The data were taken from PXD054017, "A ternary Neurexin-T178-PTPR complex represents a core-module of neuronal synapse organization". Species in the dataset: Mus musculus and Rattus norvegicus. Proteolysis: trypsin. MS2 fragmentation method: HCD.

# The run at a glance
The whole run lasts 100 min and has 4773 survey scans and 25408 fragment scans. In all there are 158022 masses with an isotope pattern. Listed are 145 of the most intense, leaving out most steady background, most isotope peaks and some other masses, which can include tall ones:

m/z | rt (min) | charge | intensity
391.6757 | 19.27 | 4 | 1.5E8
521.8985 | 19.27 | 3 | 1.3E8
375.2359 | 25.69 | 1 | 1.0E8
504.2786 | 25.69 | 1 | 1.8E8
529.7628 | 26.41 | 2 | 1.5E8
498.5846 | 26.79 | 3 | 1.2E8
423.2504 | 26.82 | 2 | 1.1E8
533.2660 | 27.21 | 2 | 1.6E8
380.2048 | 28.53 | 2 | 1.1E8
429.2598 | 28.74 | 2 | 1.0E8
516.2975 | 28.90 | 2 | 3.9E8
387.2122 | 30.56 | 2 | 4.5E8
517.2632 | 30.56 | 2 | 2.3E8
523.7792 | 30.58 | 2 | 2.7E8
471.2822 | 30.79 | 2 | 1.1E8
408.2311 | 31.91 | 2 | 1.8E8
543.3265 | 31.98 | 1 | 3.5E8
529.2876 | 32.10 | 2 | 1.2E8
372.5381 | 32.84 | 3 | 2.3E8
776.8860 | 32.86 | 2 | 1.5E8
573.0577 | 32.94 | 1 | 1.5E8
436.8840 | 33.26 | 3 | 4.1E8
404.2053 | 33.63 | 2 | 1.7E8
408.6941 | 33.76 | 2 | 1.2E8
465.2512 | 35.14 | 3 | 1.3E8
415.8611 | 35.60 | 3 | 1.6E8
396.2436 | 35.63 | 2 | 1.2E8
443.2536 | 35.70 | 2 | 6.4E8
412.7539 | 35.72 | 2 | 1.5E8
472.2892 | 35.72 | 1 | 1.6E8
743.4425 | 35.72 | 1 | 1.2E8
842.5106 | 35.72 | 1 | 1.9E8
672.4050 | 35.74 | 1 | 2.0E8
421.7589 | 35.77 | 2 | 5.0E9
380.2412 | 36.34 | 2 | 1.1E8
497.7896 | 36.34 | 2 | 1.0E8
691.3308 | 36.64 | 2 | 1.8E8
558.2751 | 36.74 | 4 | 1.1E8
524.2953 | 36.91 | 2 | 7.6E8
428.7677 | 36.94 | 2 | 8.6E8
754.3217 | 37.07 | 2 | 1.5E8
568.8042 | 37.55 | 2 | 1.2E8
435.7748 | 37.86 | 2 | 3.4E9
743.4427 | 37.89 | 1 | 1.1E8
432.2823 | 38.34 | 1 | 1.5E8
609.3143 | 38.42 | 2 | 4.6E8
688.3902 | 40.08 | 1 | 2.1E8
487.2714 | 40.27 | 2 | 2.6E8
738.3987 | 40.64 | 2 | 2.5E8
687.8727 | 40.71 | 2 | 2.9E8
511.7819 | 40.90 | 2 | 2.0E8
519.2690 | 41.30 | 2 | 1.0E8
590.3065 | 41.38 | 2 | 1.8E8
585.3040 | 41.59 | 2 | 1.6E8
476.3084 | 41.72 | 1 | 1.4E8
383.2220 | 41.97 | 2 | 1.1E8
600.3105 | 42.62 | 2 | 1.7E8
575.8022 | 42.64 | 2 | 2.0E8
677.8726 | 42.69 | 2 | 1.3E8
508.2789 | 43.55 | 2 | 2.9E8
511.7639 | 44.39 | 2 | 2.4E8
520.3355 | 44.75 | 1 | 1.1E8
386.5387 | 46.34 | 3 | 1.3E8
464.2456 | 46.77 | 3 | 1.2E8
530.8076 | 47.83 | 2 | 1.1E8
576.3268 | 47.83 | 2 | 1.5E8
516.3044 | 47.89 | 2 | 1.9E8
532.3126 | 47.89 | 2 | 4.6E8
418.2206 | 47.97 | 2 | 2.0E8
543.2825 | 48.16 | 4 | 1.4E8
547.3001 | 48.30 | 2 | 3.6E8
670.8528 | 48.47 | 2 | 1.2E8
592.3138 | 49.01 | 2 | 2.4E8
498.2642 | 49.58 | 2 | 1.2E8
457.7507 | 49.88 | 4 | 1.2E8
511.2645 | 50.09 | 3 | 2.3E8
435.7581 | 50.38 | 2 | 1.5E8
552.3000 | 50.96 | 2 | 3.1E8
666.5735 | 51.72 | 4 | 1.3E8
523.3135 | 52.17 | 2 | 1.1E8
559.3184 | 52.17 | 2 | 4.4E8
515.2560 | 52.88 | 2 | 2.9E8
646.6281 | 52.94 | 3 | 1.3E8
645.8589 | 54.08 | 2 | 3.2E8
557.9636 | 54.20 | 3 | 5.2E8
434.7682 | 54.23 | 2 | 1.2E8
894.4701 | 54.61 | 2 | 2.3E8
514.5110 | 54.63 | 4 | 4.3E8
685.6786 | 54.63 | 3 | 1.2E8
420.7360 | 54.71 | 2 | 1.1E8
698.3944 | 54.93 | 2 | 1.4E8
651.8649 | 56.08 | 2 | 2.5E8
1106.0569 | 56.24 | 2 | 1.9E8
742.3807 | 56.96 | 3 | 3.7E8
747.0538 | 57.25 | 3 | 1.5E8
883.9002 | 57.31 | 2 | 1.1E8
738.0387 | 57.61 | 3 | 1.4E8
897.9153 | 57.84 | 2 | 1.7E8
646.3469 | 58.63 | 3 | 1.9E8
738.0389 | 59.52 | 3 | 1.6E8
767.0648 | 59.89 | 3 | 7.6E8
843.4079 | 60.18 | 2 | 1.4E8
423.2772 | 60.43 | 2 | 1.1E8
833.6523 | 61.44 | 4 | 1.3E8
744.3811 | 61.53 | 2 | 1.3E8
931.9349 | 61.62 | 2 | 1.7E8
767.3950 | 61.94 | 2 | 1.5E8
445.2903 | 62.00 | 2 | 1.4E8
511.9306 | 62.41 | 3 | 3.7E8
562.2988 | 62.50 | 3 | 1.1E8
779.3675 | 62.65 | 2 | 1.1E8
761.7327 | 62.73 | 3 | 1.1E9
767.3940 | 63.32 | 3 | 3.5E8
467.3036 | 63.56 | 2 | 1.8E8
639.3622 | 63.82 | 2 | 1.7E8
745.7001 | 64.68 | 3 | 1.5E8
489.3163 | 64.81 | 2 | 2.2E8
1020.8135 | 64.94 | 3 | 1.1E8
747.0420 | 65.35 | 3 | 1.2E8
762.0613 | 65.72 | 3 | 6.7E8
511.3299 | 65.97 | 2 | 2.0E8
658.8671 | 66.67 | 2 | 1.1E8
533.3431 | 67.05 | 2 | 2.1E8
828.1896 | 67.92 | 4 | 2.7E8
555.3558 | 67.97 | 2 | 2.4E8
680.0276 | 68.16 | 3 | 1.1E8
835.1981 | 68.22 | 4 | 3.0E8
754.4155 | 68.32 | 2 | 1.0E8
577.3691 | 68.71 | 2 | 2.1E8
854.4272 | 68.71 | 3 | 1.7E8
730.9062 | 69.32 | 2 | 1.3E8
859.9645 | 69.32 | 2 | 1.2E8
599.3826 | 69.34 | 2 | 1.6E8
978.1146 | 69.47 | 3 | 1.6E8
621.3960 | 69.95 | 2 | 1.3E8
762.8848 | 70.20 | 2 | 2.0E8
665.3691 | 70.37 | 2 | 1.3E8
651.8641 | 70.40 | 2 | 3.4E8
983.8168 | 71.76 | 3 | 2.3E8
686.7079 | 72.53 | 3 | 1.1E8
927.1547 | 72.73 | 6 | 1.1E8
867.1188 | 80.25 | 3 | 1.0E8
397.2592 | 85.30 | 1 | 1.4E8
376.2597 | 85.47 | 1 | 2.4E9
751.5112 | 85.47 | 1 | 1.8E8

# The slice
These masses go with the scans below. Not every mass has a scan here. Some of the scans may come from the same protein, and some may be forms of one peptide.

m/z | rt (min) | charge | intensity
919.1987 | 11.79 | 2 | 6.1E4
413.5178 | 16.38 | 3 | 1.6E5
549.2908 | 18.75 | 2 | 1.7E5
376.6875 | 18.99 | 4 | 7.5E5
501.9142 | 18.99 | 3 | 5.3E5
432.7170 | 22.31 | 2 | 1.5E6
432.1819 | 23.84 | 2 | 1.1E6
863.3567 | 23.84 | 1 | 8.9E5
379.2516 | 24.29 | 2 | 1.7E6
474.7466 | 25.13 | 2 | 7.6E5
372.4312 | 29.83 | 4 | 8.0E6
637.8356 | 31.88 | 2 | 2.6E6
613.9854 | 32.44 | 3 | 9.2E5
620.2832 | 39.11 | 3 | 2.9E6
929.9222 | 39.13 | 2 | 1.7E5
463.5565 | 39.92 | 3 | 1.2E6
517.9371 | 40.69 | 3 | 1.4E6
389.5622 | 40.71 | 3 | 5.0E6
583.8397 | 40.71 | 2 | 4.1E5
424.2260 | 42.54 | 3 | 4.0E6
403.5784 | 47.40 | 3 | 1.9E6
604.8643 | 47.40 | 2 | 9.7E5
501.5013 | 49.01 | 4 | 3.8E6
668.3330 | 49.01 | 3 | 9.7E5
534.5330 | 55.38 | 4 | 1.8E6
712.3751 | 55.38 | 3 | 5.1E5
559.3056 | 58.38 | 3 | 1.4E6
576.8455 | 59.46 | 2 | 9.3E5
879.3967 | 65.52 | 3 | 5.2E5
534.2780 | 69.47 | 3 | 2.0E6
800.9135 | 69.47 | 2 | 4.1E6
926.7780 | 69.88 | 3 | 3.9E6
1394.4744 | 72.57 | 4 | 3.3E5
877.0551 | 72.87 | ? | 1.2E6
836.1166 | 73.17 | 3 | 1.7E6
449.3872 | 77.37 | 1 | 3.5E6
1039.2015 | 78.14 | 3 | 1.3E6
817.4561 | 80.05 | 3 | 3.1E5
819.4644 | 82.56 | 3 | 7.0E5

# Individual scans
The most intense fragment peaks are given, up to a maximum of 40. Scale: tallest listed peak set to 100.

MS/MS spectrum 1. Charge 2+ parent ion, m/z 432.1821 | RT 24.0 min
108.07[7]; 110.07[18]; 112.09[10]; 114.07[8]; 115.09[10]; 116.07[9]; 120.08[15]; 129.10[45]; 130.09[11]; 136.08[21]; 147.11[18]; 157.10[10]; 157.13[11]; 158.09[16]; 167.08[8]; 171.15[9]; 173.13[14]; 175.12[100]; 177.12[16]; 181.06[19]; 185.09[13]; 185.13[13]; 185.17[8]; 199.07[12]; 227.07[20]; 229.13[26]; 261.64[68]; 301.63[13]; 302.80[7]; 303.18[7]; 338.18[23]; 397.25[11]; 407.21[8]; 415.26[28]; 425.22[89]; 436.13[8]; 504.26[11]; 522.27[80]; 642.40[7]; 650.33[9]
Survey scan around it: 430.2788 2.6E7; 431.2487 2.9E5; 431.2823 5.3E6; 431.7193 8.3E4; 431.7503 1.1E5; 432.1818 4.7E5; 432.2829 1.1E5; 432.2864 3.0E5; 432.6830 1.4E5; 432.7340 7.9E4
Proposed sequence: [-17.0265]-QDDPSYR
Estimated confidence: high, 99%
Protein: Catenin beta-1 (Ctnnb1, Q02248, Mus musculus)
Fragment assignments:
  112.09 Imm-R-NH3
  136.08 Imm-Y
  157.10 int(PS-CO)
  158.09 y1-NH3
  167.08 int(PS-H2O)
  175.12 y1
  185.09 int(PS)
  199.07 a2
  227.07 b2
  261.64 y4 2+
  338.18 y2
  407.21 y3-H2O
  425.22 y3
  504.26 y4-H2O
  522.27 y4

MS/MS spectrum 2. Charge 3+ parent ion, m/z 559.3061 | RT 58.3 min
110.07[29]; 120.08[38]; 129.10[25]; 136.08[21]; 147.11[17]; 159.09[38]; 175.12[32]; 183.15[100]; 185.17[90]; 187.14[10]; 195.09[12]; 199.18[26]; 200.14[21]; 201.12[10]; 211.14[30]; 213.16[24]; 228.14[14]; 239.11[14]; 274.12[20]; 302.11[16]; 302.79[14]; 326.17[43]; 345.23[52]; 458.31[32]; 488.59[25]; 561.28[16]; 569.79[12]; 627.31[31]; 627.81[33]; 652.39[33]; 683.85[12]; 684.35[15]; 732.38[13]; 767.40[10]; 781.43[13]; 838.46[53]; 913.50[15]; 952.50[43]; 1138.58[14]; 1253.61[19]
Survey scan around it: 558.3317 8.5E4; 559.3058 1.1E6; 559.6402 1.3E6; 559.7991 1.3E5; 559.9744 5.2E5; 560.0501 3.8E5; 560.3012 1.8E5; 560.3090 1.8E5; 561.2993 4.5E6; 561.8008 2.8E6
Proposed sequence: IVPLDWNGEGHIGLR
Estimated confidence: high, 99%
Protein: Contactin-associated protein-like 2 (Cntnap2, Q9CPW0, Mus musculus)
Fragment assignments:
  110.07 Imm-H
  159.09 Imm-W
  175.12 y1
  183.15 int(PL-CO)
  185.17 a2
  195.09 int(GH)
  211.14 int(PL)
  213.16 b2
  326.17 int(PLD)
  345.23 y3
  458.31 y4
  488.59 y13 3+
  561.28 y10-NH3 2+
  569.79 y10 2+
  627.31 y11 2+
  627.81 y11 2+ isotope
  652.39 y6
  683.85 y12 2+
  684.35 y12 2+ isotope
  732.38 y13 2+
  781.43 y7
  838.46 b7
  952.50 y9
  1138.58 y10
  1253.61 y11

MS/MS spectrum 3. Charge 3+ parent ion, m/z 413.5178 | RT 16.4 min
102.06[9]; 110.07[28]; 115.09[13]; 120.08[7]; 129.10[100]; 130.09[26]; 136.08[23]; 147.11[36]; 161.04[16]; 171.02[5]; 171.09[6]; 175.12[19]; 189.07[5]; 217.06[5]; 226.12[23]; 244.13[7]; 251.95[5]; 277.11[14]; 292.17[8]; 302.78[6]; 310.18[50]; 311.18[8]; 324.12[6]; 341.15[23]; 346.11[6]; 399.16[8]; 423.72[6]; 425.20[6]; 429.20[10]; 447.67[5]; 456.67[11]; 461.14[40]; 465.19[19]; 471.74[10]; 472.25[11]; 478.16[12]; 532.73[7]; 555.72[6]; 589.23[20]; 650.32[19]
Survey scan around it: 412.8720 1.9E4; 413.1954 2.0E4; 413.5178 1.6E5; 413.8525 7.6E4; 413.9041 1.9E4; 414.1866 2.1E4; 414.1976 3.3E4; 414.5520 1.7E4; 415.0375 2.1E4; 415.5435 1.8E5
Proposed sequence: M[+15.9949]S[-18.0106]EDKPQDYK
Estimated confidence: low, 45%
Alternative assignments: M[+15.9949]SED[-18.0106]KPQDYK (very low, 30%); M[+15.9949]SE[-18.0106]DKPQDYK (very low, 15%)
Too few site-determining ions to place the modification firmly.
Protein: Catenin beta-1 (Ctnnb1, Q02248, Mus musculus)
Fragment assignments (top candidate):
  102.06 Imm-E
  129.10 y1-H2O
  130.09 y1-NH3
  136.08 Imm-Y
  147.11 y1
  189.07 a2
  217.06 b2
  226.12 int(PQ)
  244.13 int(DK)
  292.17 y2-H2O
  310.18 y2
  341.15 int(PQD)
  346.11 b3
  399.16 b7-NH3 2+
  425.20 y3
  456.67 b8-NH3 2+
  461.14 b4
  465.19 b8 2+
  589.23 b5
  650.32 y5

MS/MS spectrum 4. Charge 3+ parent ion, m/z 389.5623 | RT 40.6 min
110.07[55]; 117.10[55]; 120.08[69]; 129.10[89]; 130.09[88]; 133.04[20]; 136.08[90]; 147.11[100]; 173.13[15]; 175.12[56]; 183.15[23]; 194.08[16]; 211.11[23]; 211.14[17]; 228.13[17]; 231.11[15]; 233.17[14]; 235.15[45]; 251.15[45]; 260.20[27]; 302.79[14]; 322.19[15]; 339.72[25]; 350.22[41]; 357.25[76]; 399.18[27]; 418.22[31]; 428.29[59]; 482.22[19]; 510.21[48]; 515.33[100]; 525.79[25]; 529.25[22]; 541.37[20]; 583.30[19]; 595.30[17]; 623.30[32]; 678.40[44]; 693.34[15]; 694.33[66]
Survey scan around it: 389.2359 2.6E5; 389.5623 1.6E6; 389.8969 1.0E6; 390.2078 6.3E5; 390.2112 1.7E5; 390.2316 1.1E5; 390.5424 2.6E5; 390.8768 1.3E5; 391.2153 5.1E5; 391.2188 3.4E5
Proposed sequence: VQFNHIAPLK
Estimated confidence: high, 99%
Protein: Contactin-associated protein-like 2 (Cntnap2, Q9CPW0, Mus musculus)
Fragment assignments:
  110.07 Imm-H
  120.08 Imm-F
  129.10 y1-H2O
  130.09 y1-NH3
  147.11 y1
  211.11 b2-NH3
  228.13 b2
  260.20 y2
  322.19 int(HIA)
  339.72 y6 2+
  357.25 y3
  399.18 int(FNH)
  428.29 y4
  525.79 y9-NH3 2+
  541.37 y5

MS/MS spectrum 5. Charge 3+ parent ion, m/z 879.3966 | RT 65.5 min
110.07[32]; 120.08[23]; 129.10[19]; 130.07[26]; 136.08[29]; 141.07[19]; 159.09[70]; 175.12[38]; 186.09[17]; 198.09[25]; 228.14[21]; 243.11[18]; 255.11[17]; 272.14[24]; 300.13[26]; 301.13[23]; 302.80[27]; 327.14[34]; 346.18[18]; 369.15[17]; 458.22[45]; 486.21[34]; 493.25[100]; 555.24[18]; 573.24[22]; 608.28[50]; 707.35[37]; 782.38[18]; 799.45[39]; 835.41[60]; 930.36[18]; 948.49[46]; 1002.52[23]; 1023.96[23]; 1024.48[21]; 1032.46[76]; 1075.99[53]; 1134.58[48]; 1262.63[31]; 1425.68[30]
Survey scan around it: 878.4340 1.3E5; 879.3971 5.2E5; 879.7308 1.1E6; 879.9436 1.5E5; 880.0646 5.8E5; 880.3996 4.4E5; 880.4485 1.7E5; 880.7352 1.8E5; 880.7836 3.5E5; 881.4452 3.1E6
Proposed sequence: GGAGGWSPSDSDHYQWLQVDFGNR
Estimated confidence: high, 99%
Protein: Contactin-associated protein-like 2 (Cntnap2, Q9CPW0, Mus musculus)
Fragment assignments:
  110.07 Imm-H
  120.08 Imm-F
  136.08 Imm-Y
  159.09 Imm-W
  175.12 y1
  186.09 b3
  228.14 int(QV)
  243.11 b4
  272.14 y2-NH3
  300.13 b5
  301.13 int(HY)
  346.18 y3
  458.22 a6
  486.21 b6
  493.25 y4
  555.24 b7-H2O
  573.24 b7
  608.28 y5
  707.35 y6
  835.41 y7
  948.49 y8
  1023.96 y17-NH3 2+
  1032.46 y17 2+
  1075.99 y18 2+
  1134.58 y9
  1262.63 y10
  1425.68 y11

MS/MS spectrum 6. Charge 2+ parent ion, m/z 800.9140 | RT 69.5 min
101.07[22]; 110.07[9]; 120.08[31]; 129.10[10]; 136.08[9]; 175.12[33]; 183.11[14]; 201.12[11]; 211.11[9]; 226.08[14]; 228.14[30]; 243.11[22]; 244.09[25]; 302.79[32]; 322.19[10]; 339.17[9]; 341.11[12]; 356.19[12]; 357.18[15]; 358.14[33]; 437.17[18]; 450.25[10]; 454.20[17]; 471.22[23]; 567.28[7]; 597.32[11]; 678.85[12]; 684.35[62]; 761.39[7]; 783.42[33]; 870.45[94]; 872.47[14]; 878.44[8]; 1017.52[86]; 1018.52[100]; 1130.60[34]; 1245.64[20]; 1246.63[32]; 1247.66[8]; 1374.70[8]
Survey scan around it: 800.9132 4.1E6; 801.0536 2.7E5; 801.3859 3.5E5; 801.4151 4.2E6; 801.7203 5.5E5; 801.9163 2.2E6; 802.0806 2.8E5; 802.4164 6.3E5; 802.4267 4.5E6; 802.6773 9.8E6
Proposed sequence: LNQDLFSVSFQFR
Estimated confidence: high, 99%
Protein: Contactin-associated protein-like 2 (Cntnap2, Q9CPW0, Mus musculus)
Fragment assignments:
  101.07 Imm-Q
  120.08 Imm-F
  175.12 y1
  211.11 b2-NH3
  228.14 b2
  243.11 int(NQ)
  244.09 int(QD)
  322.19 y2
  339.17 b3-NH3
  356.19 b3
  357.18 int(QDL)
  358.14 int(NQD)
  450.25 y3
  454.20 b4-NH3
  471.22 b4
  567.28 b5-NH3
  597.32 y4
  684.35 y5
  783.42 y6
  870.45 y7
  1017.52 y8
  1018.52 y8 isotope
  1130.60 y9
  1245.64 y10

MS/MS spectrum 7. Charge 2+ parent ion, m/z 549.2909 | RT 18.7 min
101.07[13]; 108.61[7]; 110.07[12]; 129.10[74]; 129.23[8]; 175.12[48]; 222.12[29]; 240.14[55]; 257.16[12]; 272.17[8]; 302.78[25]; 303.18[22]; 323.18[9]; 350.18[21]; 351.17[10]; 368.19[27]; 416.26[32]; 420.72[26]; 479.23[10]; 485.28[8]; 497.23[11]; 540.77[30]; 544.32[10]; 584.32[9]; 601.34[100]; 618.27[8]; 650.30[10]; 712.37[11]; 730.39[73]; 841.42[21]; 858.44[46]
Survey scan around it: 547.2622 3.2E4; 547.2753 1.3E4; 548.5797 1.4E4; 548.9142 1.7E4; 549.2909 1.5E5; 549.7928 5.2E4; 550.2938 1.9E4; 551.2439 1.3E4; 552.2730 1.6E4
Proposed sequence: [-17.0265]-QKQEGQLQR
Estimated confidence: high, 99%
Protein: Coiled-coil domain containing 177 (Ccdc177, D4A8V2, Rattus norvegicus)
Fragment assignments:
  101.07 Imm-Q
  175.12 y1
  222.12 b2-H2O
  240.14 b2
  257.16 int(KQ)
  303.18 y2
  350.18 b3-H2O
  351.17 b3-NH3
  368.19 b3
  416.26 y3
  420.72 y7-H2O 2+
  479.23 b4-H2O
  497.23 b4
  540.77 p-NH3 2+
  544.32 y4
  584.32 y5-NH3
  601.34 y5
  712.37 y6-H2O
  730.39 y6
  841.42 y7-NH3
  858.44 y7

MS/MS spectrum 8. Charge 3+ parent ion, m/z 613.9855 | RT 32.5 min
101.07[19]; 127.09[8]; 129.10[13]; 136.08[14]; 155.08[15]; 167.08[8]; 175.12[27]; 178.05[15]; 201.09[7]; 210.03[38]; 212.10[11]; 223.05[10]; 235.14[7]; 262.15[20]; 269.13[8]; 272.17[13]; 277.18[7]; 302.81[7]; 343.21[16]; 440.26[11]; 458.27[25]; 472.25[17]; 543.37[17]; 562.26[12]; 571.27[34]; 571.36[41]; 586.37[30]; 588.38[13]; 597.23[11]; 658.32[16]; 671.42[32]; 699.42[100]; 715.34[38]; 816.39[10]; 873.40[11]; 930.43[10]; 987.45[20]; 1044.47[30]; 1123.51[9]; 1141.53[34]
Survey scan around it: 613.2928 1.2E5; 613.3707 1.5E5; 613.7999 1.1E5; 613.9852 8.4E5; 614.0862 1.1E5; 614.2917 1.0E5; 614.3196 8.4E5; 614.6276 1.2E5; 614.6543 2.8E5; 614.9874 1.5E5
Proposed sequence: RTLSLQPGGGGTGGEEAPR
Estimated confidence: high, 99%
Protein: Adhesion G protein-coupled receptor B2 (Adgrb2, D3ZN99, Rattus norvegicus)
Fragment assignments:
  101.07 Imm-Q
  127.09 int(PG-CO)
  155.08 int(PG)
  175.12 y1
  201.09 int(EA)
  212.10 int(PGG)
  269.13 int(PGGG)
  272.17 y2
  277.18 b5-H2O 2+
  343.21 y3
  440.26 b4-H2O
  458.27 b4
  472.25 y4
  543.37 a5
  562.26 y13-H2O 2+
  571.27 y13 2+
  571.36 b5
  658.32 y6
  671.42 a6
  699.42 b6
  715.34 y7
  816.39 y8
  873.40 y9
  930.43 y10
  987.45 y11
  1044.47 y12
  1123.51 y13-H2O
  1141.53 y13

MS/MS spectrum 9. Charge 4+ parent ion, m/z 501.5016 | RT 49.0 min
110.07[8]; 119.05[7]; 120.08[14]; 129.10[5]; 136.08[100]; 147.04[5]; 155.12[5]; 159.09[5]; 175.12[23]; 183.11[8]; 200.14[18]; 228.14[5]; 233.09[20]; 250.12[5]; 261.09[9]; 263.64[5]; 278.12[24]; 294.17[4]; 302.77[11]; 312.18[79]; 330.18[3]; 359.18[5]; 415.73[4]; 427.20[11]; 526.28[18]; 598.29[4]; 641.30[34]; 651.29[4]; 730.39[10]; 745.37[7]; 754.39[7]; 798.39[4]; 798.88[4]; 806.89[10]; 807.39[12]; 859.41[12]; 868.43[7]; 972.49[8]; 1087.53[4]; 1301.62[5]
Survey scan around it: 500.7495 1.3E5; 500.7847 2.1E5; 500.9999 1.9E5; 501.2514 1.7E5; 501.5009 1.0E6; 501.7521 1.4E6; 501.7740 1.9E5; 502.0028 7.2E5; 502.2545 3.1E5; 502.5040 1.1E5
Proposed sequence: YNLGGTREPFNIDVDHR
Estimated confidence: high, 99%
Protein: Contactin-associated protein-like 2 (Cntnap2, Q9CPW0, Mus musculus)
Fragment assignments:
  110.07 Imm-H
  120.08 Imm-F
  136.08 Imm-Y
  175.12 y1
  200.14 int(NL-CO)
  228.14 int(NL)
  250.12 a2
  261.09 b2-NH3
  263.64 y4 2+
  278.12 b2
  294.17 y2-H2O
  312.18 y2
  427.20 y3
  526.28 y4
  641.30 y5
  745.37 b7-NH3
  754.39 y6
  798.39 y14-NH3 2+
  806.89 y14 2+
  807.39 y14 2+ isotope
  868.43 y7

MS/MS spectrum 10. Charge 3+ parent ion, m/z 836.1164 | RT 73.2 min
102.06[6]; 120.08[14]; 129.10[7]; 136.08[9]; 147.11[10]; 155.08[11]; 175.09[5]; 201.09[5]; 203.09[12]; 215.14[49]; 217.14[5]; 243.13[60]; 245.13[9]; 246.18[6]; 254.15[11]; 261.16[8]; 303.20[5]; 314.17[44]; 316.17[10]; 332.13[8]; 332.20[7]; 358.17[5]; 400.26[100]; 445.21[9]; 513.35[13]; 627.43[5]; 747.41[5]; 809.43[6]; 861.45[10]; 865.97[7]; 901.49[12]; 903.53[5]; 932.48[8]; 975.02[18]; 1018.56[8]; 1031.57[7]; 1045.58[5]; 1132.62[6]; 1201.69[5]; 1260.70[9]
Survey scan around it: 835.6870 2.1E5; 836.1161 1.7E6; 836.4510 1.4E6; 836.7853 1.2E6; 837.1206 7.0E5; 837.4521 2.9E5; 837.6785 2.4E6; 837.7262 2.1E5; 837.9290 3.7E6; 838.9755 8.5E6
Proposed sequence: LEAMLFAIDEINKDNYLLPGVK
Estimated confidence: high, 99%
Protein: Metabotropic glutamate receptor 3 (Grm3, P31422, Rattus norvegicus)
Fragment assignments:
  102.06 Imm-E
  120.08 Imm-F
  129.10 y1-H2O
  136.08 Imm-Y
  147.11 y1
  155.08 int(PG)
  175.09 int(AM-CO)
  201.09 int(EA)
  203.09 int(AM)
  215.14 a2
  217.14 int(ML-CO)
  243.13 b2
  245.13 int(ML)
  246.18 y2
  254.15 int(PGV)
  261.16 int(LF)
  303.20 y3
  314.17 b3
  316.17 int(AML)
  332.13 int(EAM)
  332.20 int(LFA)
  358.17 int(IDE)
  400.26 y4
  445.21 b4
  513.35 y5
  809.43 y14 2+
  865.97 y15 2+
  901.49 y16 2+
  903.53 y8
  975.02 y17 2+
  1018.56 y9
  1031.57 y18 2+
  1132.62 y20 2+
  1260.70 y11

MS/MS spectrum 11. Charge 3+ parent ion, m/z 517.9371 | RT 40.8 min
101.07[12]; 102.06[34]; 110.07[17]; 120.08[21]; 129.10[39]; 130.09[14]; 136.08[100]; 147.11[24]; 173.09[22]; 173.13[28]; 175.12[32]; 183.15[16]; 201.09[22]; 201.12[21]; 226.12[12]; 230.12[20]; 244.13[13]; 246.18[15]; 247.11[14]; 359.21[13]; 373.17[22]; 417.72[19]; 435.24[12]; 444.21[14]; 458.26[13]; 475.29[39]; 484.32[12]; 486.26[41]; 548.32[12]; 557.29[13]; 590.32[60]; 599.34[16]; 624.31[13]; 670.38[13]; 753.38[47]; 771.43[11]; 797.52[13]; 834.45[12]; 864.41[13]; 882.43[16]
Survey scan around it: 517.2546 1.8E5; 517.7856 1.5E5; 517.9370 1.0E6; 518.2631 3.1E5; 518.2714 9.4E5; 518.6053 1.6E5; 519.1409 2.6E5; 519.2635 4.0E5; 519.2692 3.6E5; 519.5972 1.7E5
Proposed sequence: DKEIIAEYDTQVK
Estimated confidence: high, 99%
Protein: SLIT-ROBO Rho GTPase-activating protein 2 (Srgap2, Q91Z67, Mus musculus)
Fragment assignments:
  101.07 Imm-Q
  102.06 Imm-E
  129.10 y1-H2O
  130.09 y1-NH3
  136.08 Imm-Y
  147.11 y1
  173.09 int(AE-CO)
  201.09 int(AE)
  226.12 b2-H2O
  230.12 int(TQ)
  244.13 b2
  246.18 y2
  373.17 b3
  444.21 int(DTQV)
  458.26 y4-NH3
  475.29 y4
  486.26 b4
  590.32 y5
  599.34 b5
  670.38 b6
  753.38 y6
  864.41 y7-H2O
  882.43 y7

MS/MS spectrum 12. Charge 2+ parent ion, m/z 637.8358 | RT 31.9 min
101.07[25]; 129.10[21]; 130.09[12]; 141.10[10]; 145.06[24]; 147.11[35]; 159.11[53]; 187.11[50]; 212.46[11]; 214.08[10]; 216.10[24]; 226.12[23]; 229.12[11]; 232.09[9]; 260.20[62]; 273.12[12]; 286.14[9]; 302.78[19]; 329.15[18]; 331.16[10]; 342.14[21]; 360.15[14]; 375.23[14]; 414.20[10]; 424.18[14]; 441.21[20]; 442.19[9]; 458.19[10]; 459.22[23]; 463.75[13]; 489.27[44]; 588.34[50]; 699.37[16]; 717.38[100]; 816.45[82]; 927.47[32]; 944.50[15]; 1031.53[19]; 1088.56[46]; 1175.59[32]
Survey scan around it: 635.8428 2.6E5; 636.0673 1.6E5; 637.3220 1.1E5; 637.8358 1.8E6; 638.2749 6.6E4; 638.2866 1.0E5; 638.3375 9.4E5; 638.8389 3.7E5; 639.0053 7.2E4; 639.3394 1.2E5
Proposed sequence: VSGSQVEVNDIK
Estimated confidence: high, 99%
Protein: SLIT-ROBO Rho GTPase-activating protein 2 (Srgap2, Q91Z67, Mus musculus) (or a close relative)
Fragment assignments:
  101.07 Imm-Q
  129.10 y1-H2O
  130.09 y1-NH3
  145.06 int(SG)
  147.11 y1
  159.11 a2
  187.11 b2
  214.08 int(SGS-H2O)
  216.10 int(SQ)
  226.12 b3-H2O
  229.12 int(VE)
  232.09 int(SGS)
  260.20 y2
  273.12 int(GSQ)
  329.15 int(VND)
  331.16 b4
  360.15 int(SGSQ)
  375.23 y3
  441.21 b5-H2O
  442.19 b5-NH3
  458.19 int(EVND)
  459.22 b5
  463.75 y8-H2O 2+
  489.27 y4
  588.34 y5
  699.37 y6-H2O
  717.38 y6
  816.45 y7
  927.47 y8-NH3
  944.50 y8
  1031.53 y9
  1088.56 y10
  1175.59 y11

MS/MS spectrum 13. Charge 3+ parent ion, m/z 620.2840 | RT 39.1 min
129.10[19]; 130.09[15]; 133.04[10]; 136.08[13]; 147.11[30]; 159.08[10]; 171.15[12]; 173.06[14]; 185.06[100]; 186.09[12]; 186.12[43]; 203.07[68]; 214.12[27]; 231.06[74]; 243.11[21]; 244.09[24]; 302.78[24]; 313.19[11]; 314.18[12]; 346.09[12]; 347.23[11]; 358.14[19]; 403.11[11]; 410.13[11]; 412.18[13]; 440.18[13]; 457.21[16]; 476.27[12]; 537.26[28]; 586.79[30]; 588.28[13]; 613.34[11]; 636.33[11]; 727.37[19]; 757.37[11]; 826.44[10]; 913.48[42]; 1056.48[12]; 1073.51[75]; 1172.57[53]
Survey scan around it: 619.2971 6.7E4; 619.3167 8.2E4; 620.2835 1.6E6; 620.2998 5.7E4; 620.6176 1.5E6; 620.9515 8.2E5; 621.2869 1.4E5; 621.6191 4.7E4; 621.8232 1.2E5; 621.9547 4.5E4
Proposed sequence: DDDGANVVC[+57.0215]SVNHESLK
Estimated confidence: high, 99%
Protein: Cell adhesion molecule 3 (Cadm3, Q1WIM3, Rattus norvegicus)
Fragment assignments:
  129.10 y1-H2O
  130.09 y1-NH3
  133.04 Imm-C(cam)
  147.11 y1
  173.06 int(DG)
  186.09 int(AN)
  186.12 int(NV-CO)
  203.07 a2
  214.12 int(NV)
  231.06 b2
  243.11 int(GAN)
  244.09 int(DGA)
  313.19 int(NVV)
  346.09 b3
  347.23 y3
  358.14 int(DGAN)
  403.11 b4
  476.27 y4
  537.26 y9 2+
  586.79 y10 2+
  613.34 y5
  636.33 y11 2+
  727.37 y6
  757.37 y14 2+
  826.44 y7
  913.48 y8
  1056.48 y9-NH3
  1073.51 y9
  1172.57 y10

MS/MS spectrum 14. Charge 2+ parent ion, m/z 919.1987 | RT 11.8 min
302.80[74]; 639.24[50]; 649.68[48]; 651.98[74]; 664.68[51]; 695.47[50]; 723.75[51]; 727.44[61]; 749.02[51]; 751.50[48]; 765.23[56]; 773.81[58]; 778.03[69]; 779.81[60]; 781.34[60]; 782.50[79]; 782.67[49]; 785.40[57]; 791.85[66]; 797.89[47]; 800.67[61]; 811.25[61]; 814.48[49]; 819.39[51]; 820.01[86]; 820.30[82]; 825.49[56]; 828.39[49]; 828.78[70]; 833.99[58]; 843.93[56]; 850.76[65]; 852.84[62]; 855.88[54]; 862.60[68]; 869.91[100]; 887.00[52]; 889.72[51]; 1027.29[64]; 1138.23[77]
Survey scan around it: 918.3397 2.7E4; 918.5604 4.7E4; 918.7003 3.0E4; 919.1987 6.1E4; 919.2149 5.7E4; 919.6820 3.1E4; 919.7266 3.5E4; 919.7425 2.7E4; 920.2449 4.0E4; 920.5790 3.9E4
Proposed sequence: none found

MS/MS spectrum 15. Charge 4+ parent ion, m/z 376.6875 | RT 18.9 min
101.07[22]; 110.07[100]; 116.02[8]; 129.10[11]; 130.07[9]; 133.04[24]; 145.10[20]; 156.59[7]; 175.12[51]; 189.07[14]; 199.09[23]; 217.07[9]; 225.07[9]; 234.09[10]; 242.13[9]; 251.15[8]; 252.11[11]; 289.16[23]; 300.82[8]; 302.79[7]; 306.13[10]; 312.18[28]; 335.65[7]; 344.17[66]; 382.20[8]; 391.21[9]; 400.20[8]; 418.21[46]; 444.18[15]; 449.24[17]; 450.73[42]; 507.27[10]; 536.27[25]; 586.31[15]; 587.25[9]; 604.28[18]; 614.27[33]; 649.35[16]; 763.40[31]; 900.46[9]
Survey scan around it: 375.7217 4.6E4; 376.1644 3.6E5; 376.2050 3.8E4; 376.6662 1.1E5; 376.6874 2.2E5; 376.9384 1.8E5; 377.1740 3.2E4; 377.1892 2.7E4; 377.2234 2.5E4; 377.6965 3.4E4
Proposed sequence: C[+57.0215]TAGTLHNLSHHR
Estimated confidence: high, 99%
Protein: Catenin beta-1 (Ctnnb1, Q02248, Mus musculus)
Fragment assignments:
  110.07 Imm-H
  133.04 a1
  156.59 y2 2+
  175.12 y1
  234.09 a2
  251.15 int(LH)
  252.11 int(HN)
  300.82 y7 3+
  312.18 y2
  382.20 y6 2+
  391.21 y10 3+
  449.24 y3
  450.73 y7 2+
  507.27 y8 2+
  536.27 y4
  586.31 y10 2+
  649.35 y5
  763.40 y6
  900.46 y7

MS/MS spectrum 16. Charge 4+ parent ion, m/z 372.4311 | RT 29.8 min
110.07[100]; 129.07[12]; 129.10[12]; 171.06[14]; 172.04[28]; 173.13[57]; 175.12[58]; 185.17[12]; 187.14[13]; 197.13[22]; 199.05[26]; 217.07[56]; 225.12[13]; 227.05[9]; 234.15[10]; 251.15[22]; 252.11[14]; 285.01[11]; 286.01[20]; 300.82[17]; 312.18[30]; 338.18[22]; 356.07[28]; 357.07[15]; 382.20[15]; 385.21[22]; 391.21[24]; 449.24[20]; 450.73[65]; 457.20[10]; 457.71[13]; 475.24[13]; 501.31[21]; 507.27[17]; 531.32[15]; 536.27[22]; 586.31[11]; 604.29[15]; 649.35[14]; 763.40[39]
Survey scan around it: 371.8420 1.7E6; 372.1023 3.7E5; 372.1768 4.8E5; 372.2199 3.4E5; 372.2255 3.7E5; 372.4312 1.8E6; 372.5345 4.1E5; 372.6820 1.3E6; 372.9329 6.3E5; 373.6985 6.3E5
Proposed sequence: no reliable match

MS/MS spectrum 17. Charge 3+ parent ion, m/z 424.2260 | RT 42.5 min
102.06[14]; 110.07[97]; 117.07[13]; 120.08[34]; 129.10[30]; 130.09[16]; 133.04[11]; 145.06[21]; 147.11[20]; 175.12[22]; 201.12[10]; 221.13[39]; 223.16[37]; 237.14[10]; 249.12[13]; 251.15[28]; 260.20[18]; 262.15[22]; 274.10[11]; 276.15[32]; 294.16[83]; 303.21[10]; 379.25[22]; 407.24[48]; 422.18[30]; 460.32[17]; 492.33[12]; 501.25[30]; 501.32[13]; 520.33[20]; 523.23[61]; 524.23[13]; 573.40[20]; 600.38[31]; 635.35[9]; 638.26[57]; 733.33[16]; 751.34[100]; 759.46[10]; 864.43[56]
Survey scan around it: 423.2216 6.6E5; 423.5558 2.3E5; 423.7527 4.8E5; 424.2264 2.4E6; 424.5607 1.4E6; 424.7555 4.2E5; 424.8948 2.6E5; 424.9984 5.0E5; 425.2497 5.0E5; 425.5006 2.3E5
Proposed sequence: LGVHILDTC[+57.0215]SR
Estimated confidence: high, 99%
Protein: Metabotropic glutamate receptor 3 (Grm3, P31422, Rattus norvegicus)
Fragment assignments:
  110.07 Imm-H
  133.04 Imm-C(cam)
  175.12 y1
  223.16 int(HI-CO)
  237.14 int(VH)
  251.15 int(HI)
  262.15 y2
  294.16 int(GVH)
  379.25 a4
  407.24 b4
  422.18 y3
  492.33 a5
  501.25 y8 2+
  520.33 b5
  523.23 y4
  638.26 y5
  733.33 y6-H2O
  751.34 y6
  864.43 y7

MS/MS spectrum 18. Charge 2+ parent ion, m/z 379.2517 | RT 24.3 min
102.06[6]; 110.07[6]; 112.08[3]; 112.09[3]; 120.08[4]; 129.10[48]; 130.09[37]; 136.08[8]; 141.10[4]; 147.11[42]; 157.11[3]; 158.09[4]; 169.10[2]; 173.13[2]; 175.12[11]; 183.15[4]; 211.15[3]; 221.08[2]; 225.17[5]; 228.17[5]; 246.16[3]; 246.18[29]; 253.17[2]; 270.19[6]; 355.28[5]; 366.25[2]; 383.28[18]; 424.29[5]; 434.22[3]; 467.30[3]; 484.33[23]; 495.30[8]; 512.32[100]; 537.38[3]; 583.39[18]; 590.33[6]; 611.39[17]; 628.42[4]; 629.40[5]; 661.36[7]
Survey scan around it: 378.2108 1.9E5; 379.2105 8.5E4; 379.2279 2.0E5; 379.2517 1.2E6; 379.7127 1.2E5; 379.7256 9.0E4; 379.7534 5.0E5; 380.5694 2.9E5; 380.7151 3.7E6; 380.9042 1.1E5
Proposed sequence: KAGALAVK
Estimated confidence: very low, 35%
Protein: Rho guanine nucleotide exchange factor TIAM1 (Tiam1, Q60610, Mus musculus), if the peptide is right
Fragment assignments:
  129.10 y1-H2O
  130.09 y1-NH3
  147.11 y1
  228.17 y2-H2O
  246.18 y2
  484.33 a6
  495.30 b6-NH3
  512.32 b6
  583.39 a7
  611.39 b7
  629.40 y7

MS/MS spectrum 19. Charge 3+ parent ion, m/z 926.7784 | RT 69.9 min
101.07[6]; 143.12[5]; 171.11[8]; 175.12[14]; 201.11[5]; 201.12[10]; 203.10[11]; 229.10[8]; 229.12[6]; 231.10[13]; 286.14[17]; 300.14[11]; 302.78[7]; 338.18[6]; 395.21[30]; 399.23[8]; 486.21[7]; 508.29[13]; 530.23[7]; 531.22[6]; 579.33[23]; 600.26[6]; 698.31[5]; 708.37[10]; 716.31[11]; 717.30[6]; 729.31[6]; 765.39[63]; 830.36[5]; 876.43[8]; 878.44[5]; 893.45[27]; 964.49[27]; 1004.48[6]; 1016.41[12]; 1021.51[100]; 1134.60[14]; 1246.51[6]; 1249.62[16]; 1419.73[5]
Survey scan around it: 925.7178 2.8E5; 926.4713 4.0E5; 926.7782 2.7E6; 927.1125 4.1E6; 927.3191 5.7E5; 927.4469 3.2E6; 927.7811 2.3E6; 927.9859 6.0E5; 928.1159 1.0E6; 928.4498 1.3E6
Proposed sequence: TEPMAWNETADLGLDIGAQGEALGYR
Estimated confidence: high, 99%
Protein: Catenin beta-1 (Ctnnb1, Q02248, Mus musculus)
Fragment assignments:
  101.07 Imm-Q
  143.12 int(LG-CO)
  171.11 int(LG)
  175.12 y1
  201.12 int(DL-CO)
  203.10 a2
  229.12 int(DL)
  231.10 b2
  286.14 int(DLG)
  300.14 int(PMA)
  338.18 y2
  395.21 y3
  399.23 int(DLGL)
  508.29 y4
  530.23 b5
  579.33 y5
  600.26 int(PMAWN)
  698.31 b6-H2O
  708.37 y6
  716.31 b6
  729.31 int(PMAWNE)
  765.39 y7
  830.36 b7
  876.43 y8-NH3
  893.45 y8
  964.49 y9
  1004.48 y10-NH3
  1021.51 y10
  1134.60 y11
  1246.51 b11
  1249.62 y12
  1419.73 y14

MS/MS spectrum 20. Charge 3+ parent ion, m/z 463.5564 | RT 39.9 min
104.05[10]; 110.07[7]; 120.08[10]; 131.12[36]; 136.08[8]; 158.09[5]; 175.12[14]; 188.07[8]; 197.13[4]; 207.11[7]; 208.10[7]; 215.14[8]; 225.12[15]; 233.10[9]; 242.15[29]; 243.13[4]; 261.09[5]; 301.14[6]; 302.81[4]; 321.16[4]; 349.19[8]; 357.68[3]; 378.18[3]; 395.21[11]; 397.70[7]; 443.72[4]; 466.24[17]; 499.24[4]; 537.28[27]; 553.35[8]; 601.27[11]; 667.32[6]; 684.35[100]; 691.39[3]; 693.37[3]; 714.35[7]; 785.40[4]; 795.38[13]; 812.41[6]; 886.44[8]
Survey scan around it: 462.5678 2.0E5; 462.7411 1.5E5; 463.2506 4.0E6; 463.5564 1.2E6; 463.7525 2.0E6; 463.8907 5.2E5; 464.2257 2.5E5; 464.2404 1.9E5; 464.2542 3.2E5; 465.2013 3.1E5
Proposed sequence: MELETALHDSSR
Estimated confidence: high, 99%
Protein: Glypican-1 (Gpc1, P35053, Rattus norvegicus)
Fragment assignments:
  104.05 Imm-M
  110.07 Imm-H
  158.09 y1-NH3
  175.12 y1
  233.10 a2
  261.09 b2
  301.14 y5 2+
  349.19 y3
  357.68 y6 2+
  443.72 y8 2+
  499.24 y9-H2O 2+
  601.27 y5
  714.35 y6
  785.40 y7
  886.44 y8
Probably mixed in: LQFAAGYR/2 at m/z 463.25, with b2 242.15, y3 395.21, y4 466.24, y5 537.28, y6 684.35, y7 812.41

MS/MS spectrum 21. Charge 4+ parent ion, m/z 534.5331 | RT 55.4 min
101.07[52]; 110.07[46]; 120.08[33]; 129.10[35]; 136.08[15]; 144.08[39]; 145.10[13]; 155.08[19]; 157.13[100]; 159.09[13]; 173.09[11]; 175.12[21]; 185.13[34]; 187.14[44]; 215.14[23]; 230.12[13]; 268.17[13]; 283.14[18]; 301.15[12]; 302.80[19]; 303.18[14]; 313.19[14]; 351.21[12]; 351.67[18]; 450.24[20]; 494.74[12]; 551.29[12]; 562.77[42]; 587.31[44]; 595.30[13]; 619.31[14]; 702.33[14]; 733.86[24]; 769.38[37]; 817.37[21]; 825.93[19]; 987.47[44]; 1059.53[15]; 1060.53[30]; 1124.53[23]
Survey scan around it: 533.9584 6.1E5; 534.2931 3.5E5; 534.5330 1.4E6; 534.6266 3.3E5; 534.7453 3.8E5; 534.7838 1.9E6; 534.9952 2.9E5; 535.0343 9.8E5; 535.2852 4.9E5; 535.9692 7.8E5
Proposed sequence: ALQATLATQLHGIDDHFQR
Estimated confidence: high, 99%
Protein: Glypican-1 (Gpc1, P35053, Rattus norvegicus)
Fragment assignments:
  101.07 Imm-Q
  110.07 Imm-H
  120.08 Imm-F
  145.10 int(AT-CO)
  155.08 int(AT-H2O)
  157.13 a2
  173.09 int(AT)
  175.12 y1
  185.13 b2
  187.14 int(TL-CO)
  215.14 int(TL)
  230.12 int(TQ)
  283.14 int(QAT-H2O)
  301.15 int(QAT)
  303.18 y2
  313.19 b3
  351.67 y5 2+
  450.24 y3
  562.77 y9 2+
  587.31 y4
  619.31 y10 2+
  702.33 y5
  733.86 y12 2+
  769.38 y13 2+
  817.37 y6
  825.93 y14 2+
  987.47 y8
  1124.53 y9

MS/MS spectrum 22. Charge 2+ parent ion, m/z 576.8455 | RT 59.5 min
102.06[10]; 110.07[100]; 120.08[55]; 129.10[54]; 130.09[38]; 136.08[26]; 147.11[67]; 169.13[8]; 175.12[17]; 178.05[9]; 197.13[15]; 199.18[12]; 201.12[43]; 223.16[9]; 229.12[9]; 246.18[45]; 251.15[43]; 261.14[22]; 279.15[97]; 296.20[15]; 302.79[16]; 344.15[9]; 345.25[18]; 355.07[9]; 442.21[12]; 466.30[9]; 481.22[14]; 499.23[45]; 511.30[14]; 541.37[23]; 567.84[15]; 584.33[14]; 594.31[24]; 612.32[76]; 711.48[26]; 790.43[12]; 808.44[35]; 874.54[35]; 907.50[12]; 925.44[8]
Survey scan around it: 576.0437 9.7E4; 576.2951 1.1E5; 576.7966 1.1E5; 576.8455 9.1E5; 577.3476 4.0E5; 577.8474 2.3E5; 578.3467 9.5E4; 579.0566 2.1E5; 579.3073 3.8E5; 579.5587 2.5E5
Proposed sequence: [+27.9949]-LHYGLPVVVK
Estimated confidence: fairly high, 90%
Protein: Catenin beta-1 (Ctnnb1, Q02248, Mus musculus)
Fragment assignments:
  110.07 Imm-H
  129.10 y1-H2O
  130.09 y1-NH3
  136.08 Imm-Y
  147.11 y1
  169.13 int(PV-CO)
  197.13 int(PV)
  246.18 y2
  251.15 a2
  261.14 b2-H2O
  279.15 b2
  296.20 int(PVV)
  345.25 y3
  442.21 b3
  481.22 b4-H2O
  499.23 b4
  541.37 y5
  567.84 p-H2O 2+
  584.33 a5
  594.31 b5-H2O
  612.32 b5
  711.48 y7
  790.43 b7-H2O
  808.44 b7
  874.54 y8

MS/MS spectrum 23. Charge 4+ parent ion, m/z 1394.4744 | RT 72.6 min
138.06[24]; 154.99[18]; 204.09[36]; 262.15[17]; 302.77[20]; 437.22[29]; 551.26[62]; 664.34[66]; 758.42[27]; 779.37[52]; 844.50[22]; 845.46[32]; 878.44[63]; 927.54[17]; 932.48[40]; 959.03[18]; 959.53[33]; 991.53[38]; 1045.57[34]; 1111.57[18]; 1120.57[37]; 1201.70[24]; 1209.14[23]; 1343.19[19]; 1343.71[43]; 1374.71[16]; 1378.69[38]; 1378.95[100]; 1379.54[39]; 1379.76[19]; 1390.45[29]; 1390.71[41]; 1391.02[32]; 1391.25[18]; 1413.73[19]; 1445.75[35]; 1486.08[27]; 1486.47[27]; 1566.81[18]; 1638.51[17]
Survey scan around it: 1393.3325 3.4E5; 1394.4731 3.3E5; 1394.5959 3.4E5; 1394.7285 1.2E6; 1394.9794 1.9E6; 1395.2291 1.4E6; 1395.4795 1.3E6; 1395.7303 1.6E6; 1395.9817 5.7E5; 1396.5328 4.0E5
Proposed sequence: no reliable match

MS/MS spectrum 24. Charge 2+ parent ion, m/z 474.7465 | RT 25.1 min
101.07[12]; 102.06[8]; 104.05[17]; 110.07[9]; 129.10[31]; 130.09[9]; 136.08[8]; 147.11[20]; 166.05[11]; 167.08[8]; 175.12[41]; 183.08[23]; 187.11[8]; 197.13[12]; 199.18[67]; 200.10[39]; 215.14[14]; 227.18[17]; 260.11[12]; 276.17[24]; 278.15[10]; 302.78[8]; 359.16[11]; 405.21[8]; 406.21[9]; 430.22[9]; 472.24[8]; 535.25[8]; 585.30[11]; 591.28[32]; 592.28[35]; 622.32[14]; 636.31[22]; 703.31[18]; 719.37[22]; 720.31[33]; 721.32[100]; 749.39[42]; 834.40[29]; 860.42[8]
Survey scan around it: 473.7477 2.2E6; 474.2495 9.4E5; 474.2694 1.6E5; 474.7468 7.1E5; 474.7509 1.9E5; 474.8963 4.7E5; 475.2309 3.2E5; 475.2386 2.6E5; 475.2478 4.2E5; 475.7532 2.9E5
Proposed sequence: AQLTEQMK
Estimated confidence: high, 99%
Protein: SLIT-ROBO Rho GTPase-activating protein 2 (Srgap2, Q91Z67, Mus musculus)
Fragment assignments:
  101.07 Imm-Q
  102.06 Imm-E
  104.05 Imm-M
  129.10 y1-H2O
  130.09 y1-NH3
  147.11 y1
  183.08 b2-NH3
  200.10 b2
  278.15 y2
  359.16 int(TEQ)
  406.21 y3
  430.22 y7-H2O 2+
  472.24 int(QLTE)
  535.25 y4
  636.31 y5
  749.39 y6
  860.42 y7-NH3

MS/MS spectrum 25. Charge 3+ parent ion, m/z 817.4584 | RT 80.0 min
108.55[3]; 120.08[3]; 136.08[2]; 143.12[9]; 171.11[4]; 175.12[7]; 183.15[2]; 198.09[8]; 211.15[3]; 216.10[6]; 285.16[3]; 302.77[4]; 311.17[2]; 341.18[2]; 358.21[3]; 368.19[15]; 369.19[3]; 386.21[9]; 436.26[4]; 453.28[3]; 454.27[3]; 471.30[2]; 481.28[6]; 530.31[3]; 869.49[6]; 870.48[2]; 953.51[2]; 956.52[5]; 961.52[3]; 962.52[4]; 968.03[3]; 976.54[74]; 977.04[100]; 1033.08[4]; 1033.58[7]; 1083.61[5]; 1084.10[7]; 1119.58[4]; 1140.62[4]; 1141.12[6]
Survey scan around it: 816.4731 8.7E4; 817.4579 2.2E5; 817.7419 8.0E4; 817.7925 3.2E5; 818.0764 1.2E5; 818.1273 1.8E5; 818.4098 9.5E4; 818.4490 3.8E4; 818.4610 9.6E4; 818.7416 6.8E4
Proposed sequence: not identified

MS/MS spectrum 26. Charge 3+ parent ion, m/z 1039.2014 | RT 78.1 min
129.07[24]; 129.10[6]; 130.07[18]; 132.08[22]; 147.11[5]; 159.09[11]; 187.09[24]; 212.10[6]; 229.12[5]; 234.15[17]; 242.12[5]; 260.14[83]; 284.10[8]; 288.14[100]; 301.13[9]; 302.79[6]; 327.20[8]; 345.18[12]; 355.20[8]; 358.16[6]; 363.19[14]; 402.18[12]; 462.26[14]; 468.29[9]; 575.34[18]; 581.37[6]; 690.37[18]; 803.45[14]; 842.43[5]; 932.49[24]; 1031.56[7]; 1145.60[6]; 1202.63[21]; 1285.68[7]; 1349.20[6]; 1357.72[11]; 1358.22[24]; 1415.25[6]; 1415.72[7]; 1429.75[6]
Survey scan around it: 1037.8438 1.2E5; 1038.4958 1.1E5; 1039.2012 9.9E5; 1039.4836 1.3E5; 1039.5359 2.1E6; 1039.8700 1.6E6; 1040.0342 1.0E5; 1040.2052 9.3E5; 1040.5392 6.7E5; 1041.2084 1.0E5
Proposed sequence: TWNPSGLLLFSHFADNLGNVEIDLVESK
Estimated confidence: high, 99%
Protein: Contactin-associated protein-like 2 (Cntnap2, Q9CPW0, Mus musculus)
Fragment assignments:
  129.10 y1-H2O
  147.11 y1
  159.09 Imm-W
  212.10 int(NP)
  229.12 int(VE)
  234.15 y2
  242.12 int(PSG)
  260.14 a2
  288.14 b2
  301.13 int(WN)
  345.18 y3-H2O
  355.20 int(PSGL)
  363.19 y3
  402.18 b3
  462.26 y4
  468.29 int(PSGLL)
  575.34 y5
  581.37 int(PSGLLL)
  690.37 y6
  803.45 y7
  932.49 y8
  1031.56 y9
  1145.60 y10
  1202.63 y11
  1349.20 y25-NH3 2+
  1357.72 y25 2+
  1358.22 y25 2+ isotope
  1429.75 y13

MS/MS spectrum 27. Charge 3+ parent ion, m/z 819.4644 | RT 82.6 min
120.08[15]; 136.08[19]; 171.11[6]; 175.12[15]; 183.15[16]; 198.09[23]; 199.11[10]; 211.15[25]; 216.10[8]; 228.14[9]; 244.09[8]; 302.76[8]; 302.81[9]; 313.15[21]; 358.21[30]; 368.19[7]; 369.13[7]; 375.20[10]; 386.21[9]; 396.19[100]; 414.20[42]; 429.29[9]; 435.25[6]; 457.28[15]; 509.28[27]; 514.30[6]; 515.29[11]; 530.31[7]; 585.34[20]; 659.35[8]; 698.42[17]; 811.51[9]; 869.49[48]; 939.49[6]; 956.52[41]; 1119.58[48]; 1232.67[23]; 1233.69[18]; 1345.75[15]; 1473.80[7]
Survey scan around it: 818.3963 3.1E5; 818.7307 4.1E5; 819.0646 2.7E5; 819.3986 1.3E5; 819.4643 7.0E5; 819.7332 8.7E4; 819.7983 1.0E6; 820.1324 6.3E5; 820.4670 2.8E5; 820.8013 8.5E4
Proposed sequence: [+27.9949]-GLNTIPLFVQLLYSPIENIQR
Estimated confidence: fairly high, 90%
Protein: Catenin beta-1 (Ctnnb1, Q02248, Mus musculus)
Fragment assignments:
  120.08 Imm-F
  136.08 Imm-Y
  171.11 a2
  175.12 y1
  183.15 int(IP-CO)
  198.09 int(NT-H2O)
  199.11 b2
  211.15 int(IP)
  216.10 int(NT)
  228.14 int(LN)
  244.09 int(EN)
  313.15 b3
  358.21 int(PLF)
  375.20 int(FVQ)
  386.21 a4
  396.19 b4-H2O
  414.20 b4
  435.25 y7 2+
  457.28 int(PLFV)
  509.28 b5-H2O
  659.35 y5
  698.42 int(PLFVQL)
  869.49 y7
  939.49 y8-NH3
  956.52 y8
  1119.58 y9
  1232.67 y10
  1345.75 y11

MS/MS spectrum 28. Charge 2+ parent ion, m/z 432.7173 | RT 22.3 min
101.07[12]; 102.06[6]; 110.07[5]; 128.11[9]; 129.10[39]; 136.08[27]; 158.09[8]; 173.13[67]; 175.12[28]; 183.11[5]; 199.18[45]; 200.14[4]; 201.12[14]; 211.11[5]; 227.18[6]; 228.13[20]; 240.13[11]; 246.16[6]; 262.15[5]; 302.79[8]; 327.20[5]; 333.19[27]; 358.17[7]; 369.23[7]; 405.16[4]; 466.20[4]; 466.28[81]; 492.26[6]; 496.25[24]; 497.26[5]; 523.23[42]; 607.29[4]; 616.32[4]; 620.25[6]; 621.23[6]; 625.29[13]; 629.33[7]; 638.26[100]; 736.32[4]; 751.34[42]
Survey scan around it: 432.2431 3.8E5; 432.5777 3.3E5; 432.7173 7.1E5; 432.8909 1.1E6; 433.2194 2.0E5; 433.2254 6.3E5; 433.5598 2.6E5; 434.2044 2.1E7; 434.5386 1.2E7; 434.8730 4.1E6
Compared with scan 17, this peptide measures about 406.24 Da lighter. The peaks in common include that scan's y1, y2, y4, y5 and y6.
Proposed sequence: ILDTC[+57.0215]SR
Estimated confidence: fairly high, 95%
Alternative assignments: LLDTC[+57.0215]SR (very low, 5%)
I/L variants: identical fragment masses.
Protein: Metabotropic glutamate receptor 3 (Grm3, P31422, Rattus norvegicus) (or a close relative)
Fragment assignments (top candidate):
  158.09 y1-NH3
  175.12 y1
  199.18 a2
  227.18 b2
  262.15 y2
  405.16 y3-NH3
  523.23 y4
  620.25 y5-H2O
  621.23 y5-NH3
  638.26 y5
  751.34 y6

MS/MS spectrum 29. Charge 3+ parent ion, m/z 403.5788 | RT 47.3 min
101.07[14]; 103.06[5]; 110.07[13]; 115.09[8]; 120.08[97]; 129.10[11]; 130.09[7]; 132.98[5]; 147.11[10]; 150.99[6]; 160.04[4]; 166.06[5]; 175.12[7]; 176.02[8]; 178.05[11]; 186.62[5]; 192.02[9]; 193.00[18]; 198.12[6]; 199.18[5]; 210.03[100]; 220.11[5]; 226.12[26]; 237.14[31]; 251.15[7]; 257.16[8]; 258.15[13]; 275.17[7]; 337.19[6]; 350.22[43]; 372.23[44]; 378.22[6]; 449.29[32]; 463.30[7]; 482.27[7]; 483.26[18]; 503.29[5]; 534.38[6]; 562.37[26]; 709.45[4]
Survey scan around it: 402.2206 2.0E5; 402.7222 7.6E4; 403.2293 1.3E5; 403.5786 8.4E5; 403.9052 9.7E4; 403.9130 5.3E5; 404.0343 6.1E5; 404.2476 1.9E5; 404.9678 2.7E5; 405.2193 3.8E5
Proposed sequence: VHIVLFQPQK
Estimated confidence: high, 99%
Protein: Metabotropic glutamate receptor 3 (Grm3, P31422, Rattus norvegicus)
Fragment assignments:
  101.07 Imm-Q
  110.07 Imm-H
  120.08 Imm-F
  129.10 y1-H2O
  130.09 y1-NH3
  147.11 y1
  186.62 y3 2+
  198.12 int(QP-CO)
  226.12 int(QP)
  237.14 b2
  251.15 int(HI)
  257.16 y2-H2O
  258.15 y2-NH3
  275.17 y2
  350.22 b3
  372.23 y3
  449.29 b4
  463.30 int(HIVL)
  482.27 y4-H2O
  483.26 y4-NH3
  534.38 a5
  562.37 b5
  709.45 b6

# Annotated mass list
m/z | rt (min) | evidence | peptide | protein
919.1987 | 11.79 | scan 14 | unknown | -
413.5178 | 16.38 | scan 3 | M[+15.9949]S[-18.0106]EDKPQDYK (site uncertain) | Ctnnb1
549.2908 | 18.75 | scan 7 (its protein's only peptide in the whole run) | [-17.0265]-QKQEGQLQR | Ccdc177 (rests on one peptide)
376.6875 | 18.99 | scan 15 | C[+57.0215]TAGTLHNLSHHR | Ctnnb1
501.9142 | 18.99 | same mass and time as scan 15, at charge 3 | C[+57.0215]TAGTLHNLSHHR | Ctnnb1
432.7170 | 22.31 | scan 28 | ILDTC[+57.0215]SR | Grm3 (or a close relative)
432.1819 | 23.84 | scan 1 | [-17.0265]-QDDPSYR | Ctnnb1
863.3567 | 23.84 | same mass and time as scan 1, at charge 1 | [-17.0265]-QDDPSYR | Ctnnb1
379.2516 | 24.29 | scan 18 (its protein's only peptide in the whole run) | KAGALAVK (only a guess) | Tiam1, if the peptide is right (rests on one peptide)
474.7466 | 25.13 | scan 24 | AQLTEQMK | Srgap2
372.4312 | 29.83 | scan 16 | unknown | -
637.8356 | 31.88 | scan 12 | VSGSQVEVNDIK | Srgap2 (or a close relative)
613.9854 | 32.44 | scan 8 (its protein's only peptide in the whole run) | RTLSLQPGGGGTGGEEAPR | Adgrb2 (rests on one peptide)
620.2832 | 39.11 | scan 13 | DDDGANVVC[+57.0215]SVNHESLK | Cadm3
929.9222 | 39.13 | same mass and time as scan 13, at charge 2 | DDDGANVVC[+57.0215]SVNHESLK | Cadm3
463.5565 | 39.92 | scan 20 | MELETALHDSSR | Gpc1
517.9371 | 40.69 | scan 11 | DKEIIAEYDTQVK | Srgap2
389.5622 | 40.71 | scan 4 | VQFNHIAPLK | Cntnap2
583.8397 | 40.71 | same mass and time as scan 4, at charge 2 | VQFNHIAPLK | Cntnap2
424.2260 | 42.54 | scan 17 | LGVHILDTC[+57.0215]SR | Grm3
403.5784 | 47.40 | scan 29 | VHIVLFQPQK | Grm3
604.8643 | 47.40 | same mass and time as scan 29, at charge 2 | VHIVLFQPQK | Grm3
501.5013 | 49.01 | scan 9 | YNLGGTREPFNIDVDHR | Cntnap2
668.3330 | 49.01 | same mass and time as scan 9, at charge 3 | YNLGGTREPFNIDVDHR | Cntnap2
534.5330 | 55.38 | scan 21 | ALQATLATQLHGIDDHFQR | Gpc1
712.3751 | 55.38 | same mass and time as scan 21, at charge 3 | ALQATLATQLHGIDDHFQR | Gpc1
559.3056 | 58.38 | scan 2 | IVPLDWNGEGHIGLR | Cntnap2
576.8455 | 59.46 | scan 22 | [+27.9949]-LHYGLPVVVK | Ctnnb1
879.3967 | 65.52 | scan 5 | GGAGGWSPSDSDHYQWLQVDFGNR | Cntnap2
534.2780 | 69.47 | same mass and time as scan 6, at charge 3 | LNQDLFSVSFQFR | Cntnap2
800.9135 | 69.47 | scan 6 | LNQDLFSVSFQFR | Cntnap2
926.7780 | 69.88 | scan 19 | TEPMAWNETADLGLDIGAQGEALGYR | Ctnnb1
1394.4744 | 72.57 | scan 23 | unknown | -
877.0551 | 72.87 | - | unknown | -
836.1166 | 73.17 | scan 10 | LEAMLFAIDEINKDNYLLPGVK | Grm3
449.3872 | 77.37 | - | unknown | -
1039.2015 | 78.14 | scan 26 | TWNPSGLLLFSHFADNLGNVEIDLVESK | Cntnap2
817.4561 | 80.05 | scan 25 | unknown | -
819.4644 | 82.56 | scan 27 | [+27.9949]-GLNTIPLFVQLLYSPIENIQR | Ctnnb1

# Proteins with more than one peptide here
- Scans 1, 3, 15, 19, 22 and 27: 6 peptides of Catenin beta-1 (Ctnnb1, Q02248, Mus musculus). These scans cover residues 213-225, 487-496, 592-612, 662-671 and 685-717 of its 781 residues.
- Scans 2, 4, 5, 6, 9 and 26: 6 peptides of Contactin-associated protein-like 2 (Cntnap2, Q9CPW0, Mus musculus). These scans cover residues 69-92, 161-175, 390-430, 1090-1106 and 1183-1192 of its 1332 residues.
- Scans 10, 17, 28 and 29: 4 peptides of Metabotropic glutamate receptor 3 (Grm3, P31422, Rattus norvegicus). These scans cover residues 69-101 and 823-832 of its 879 residues. 1 of the peptides could also come from a close relative.
- Scans 11, 12 and 24: 3 peptides of SLIT-ROBO Rho GTPase-activating protein 2 (Srgap2, Q91Z67, Mus musculus). These scans cover residues 10-22, 26-33 and 528-539 of its 1071 residues. 1 of the peptides could also come from a close relative.
- Scans 20 and 21: 2 peptides of Glypican-1 (Gpc1, P35053, Rattus norvegicus). These scans cover residues 83-113 of its 558 residues.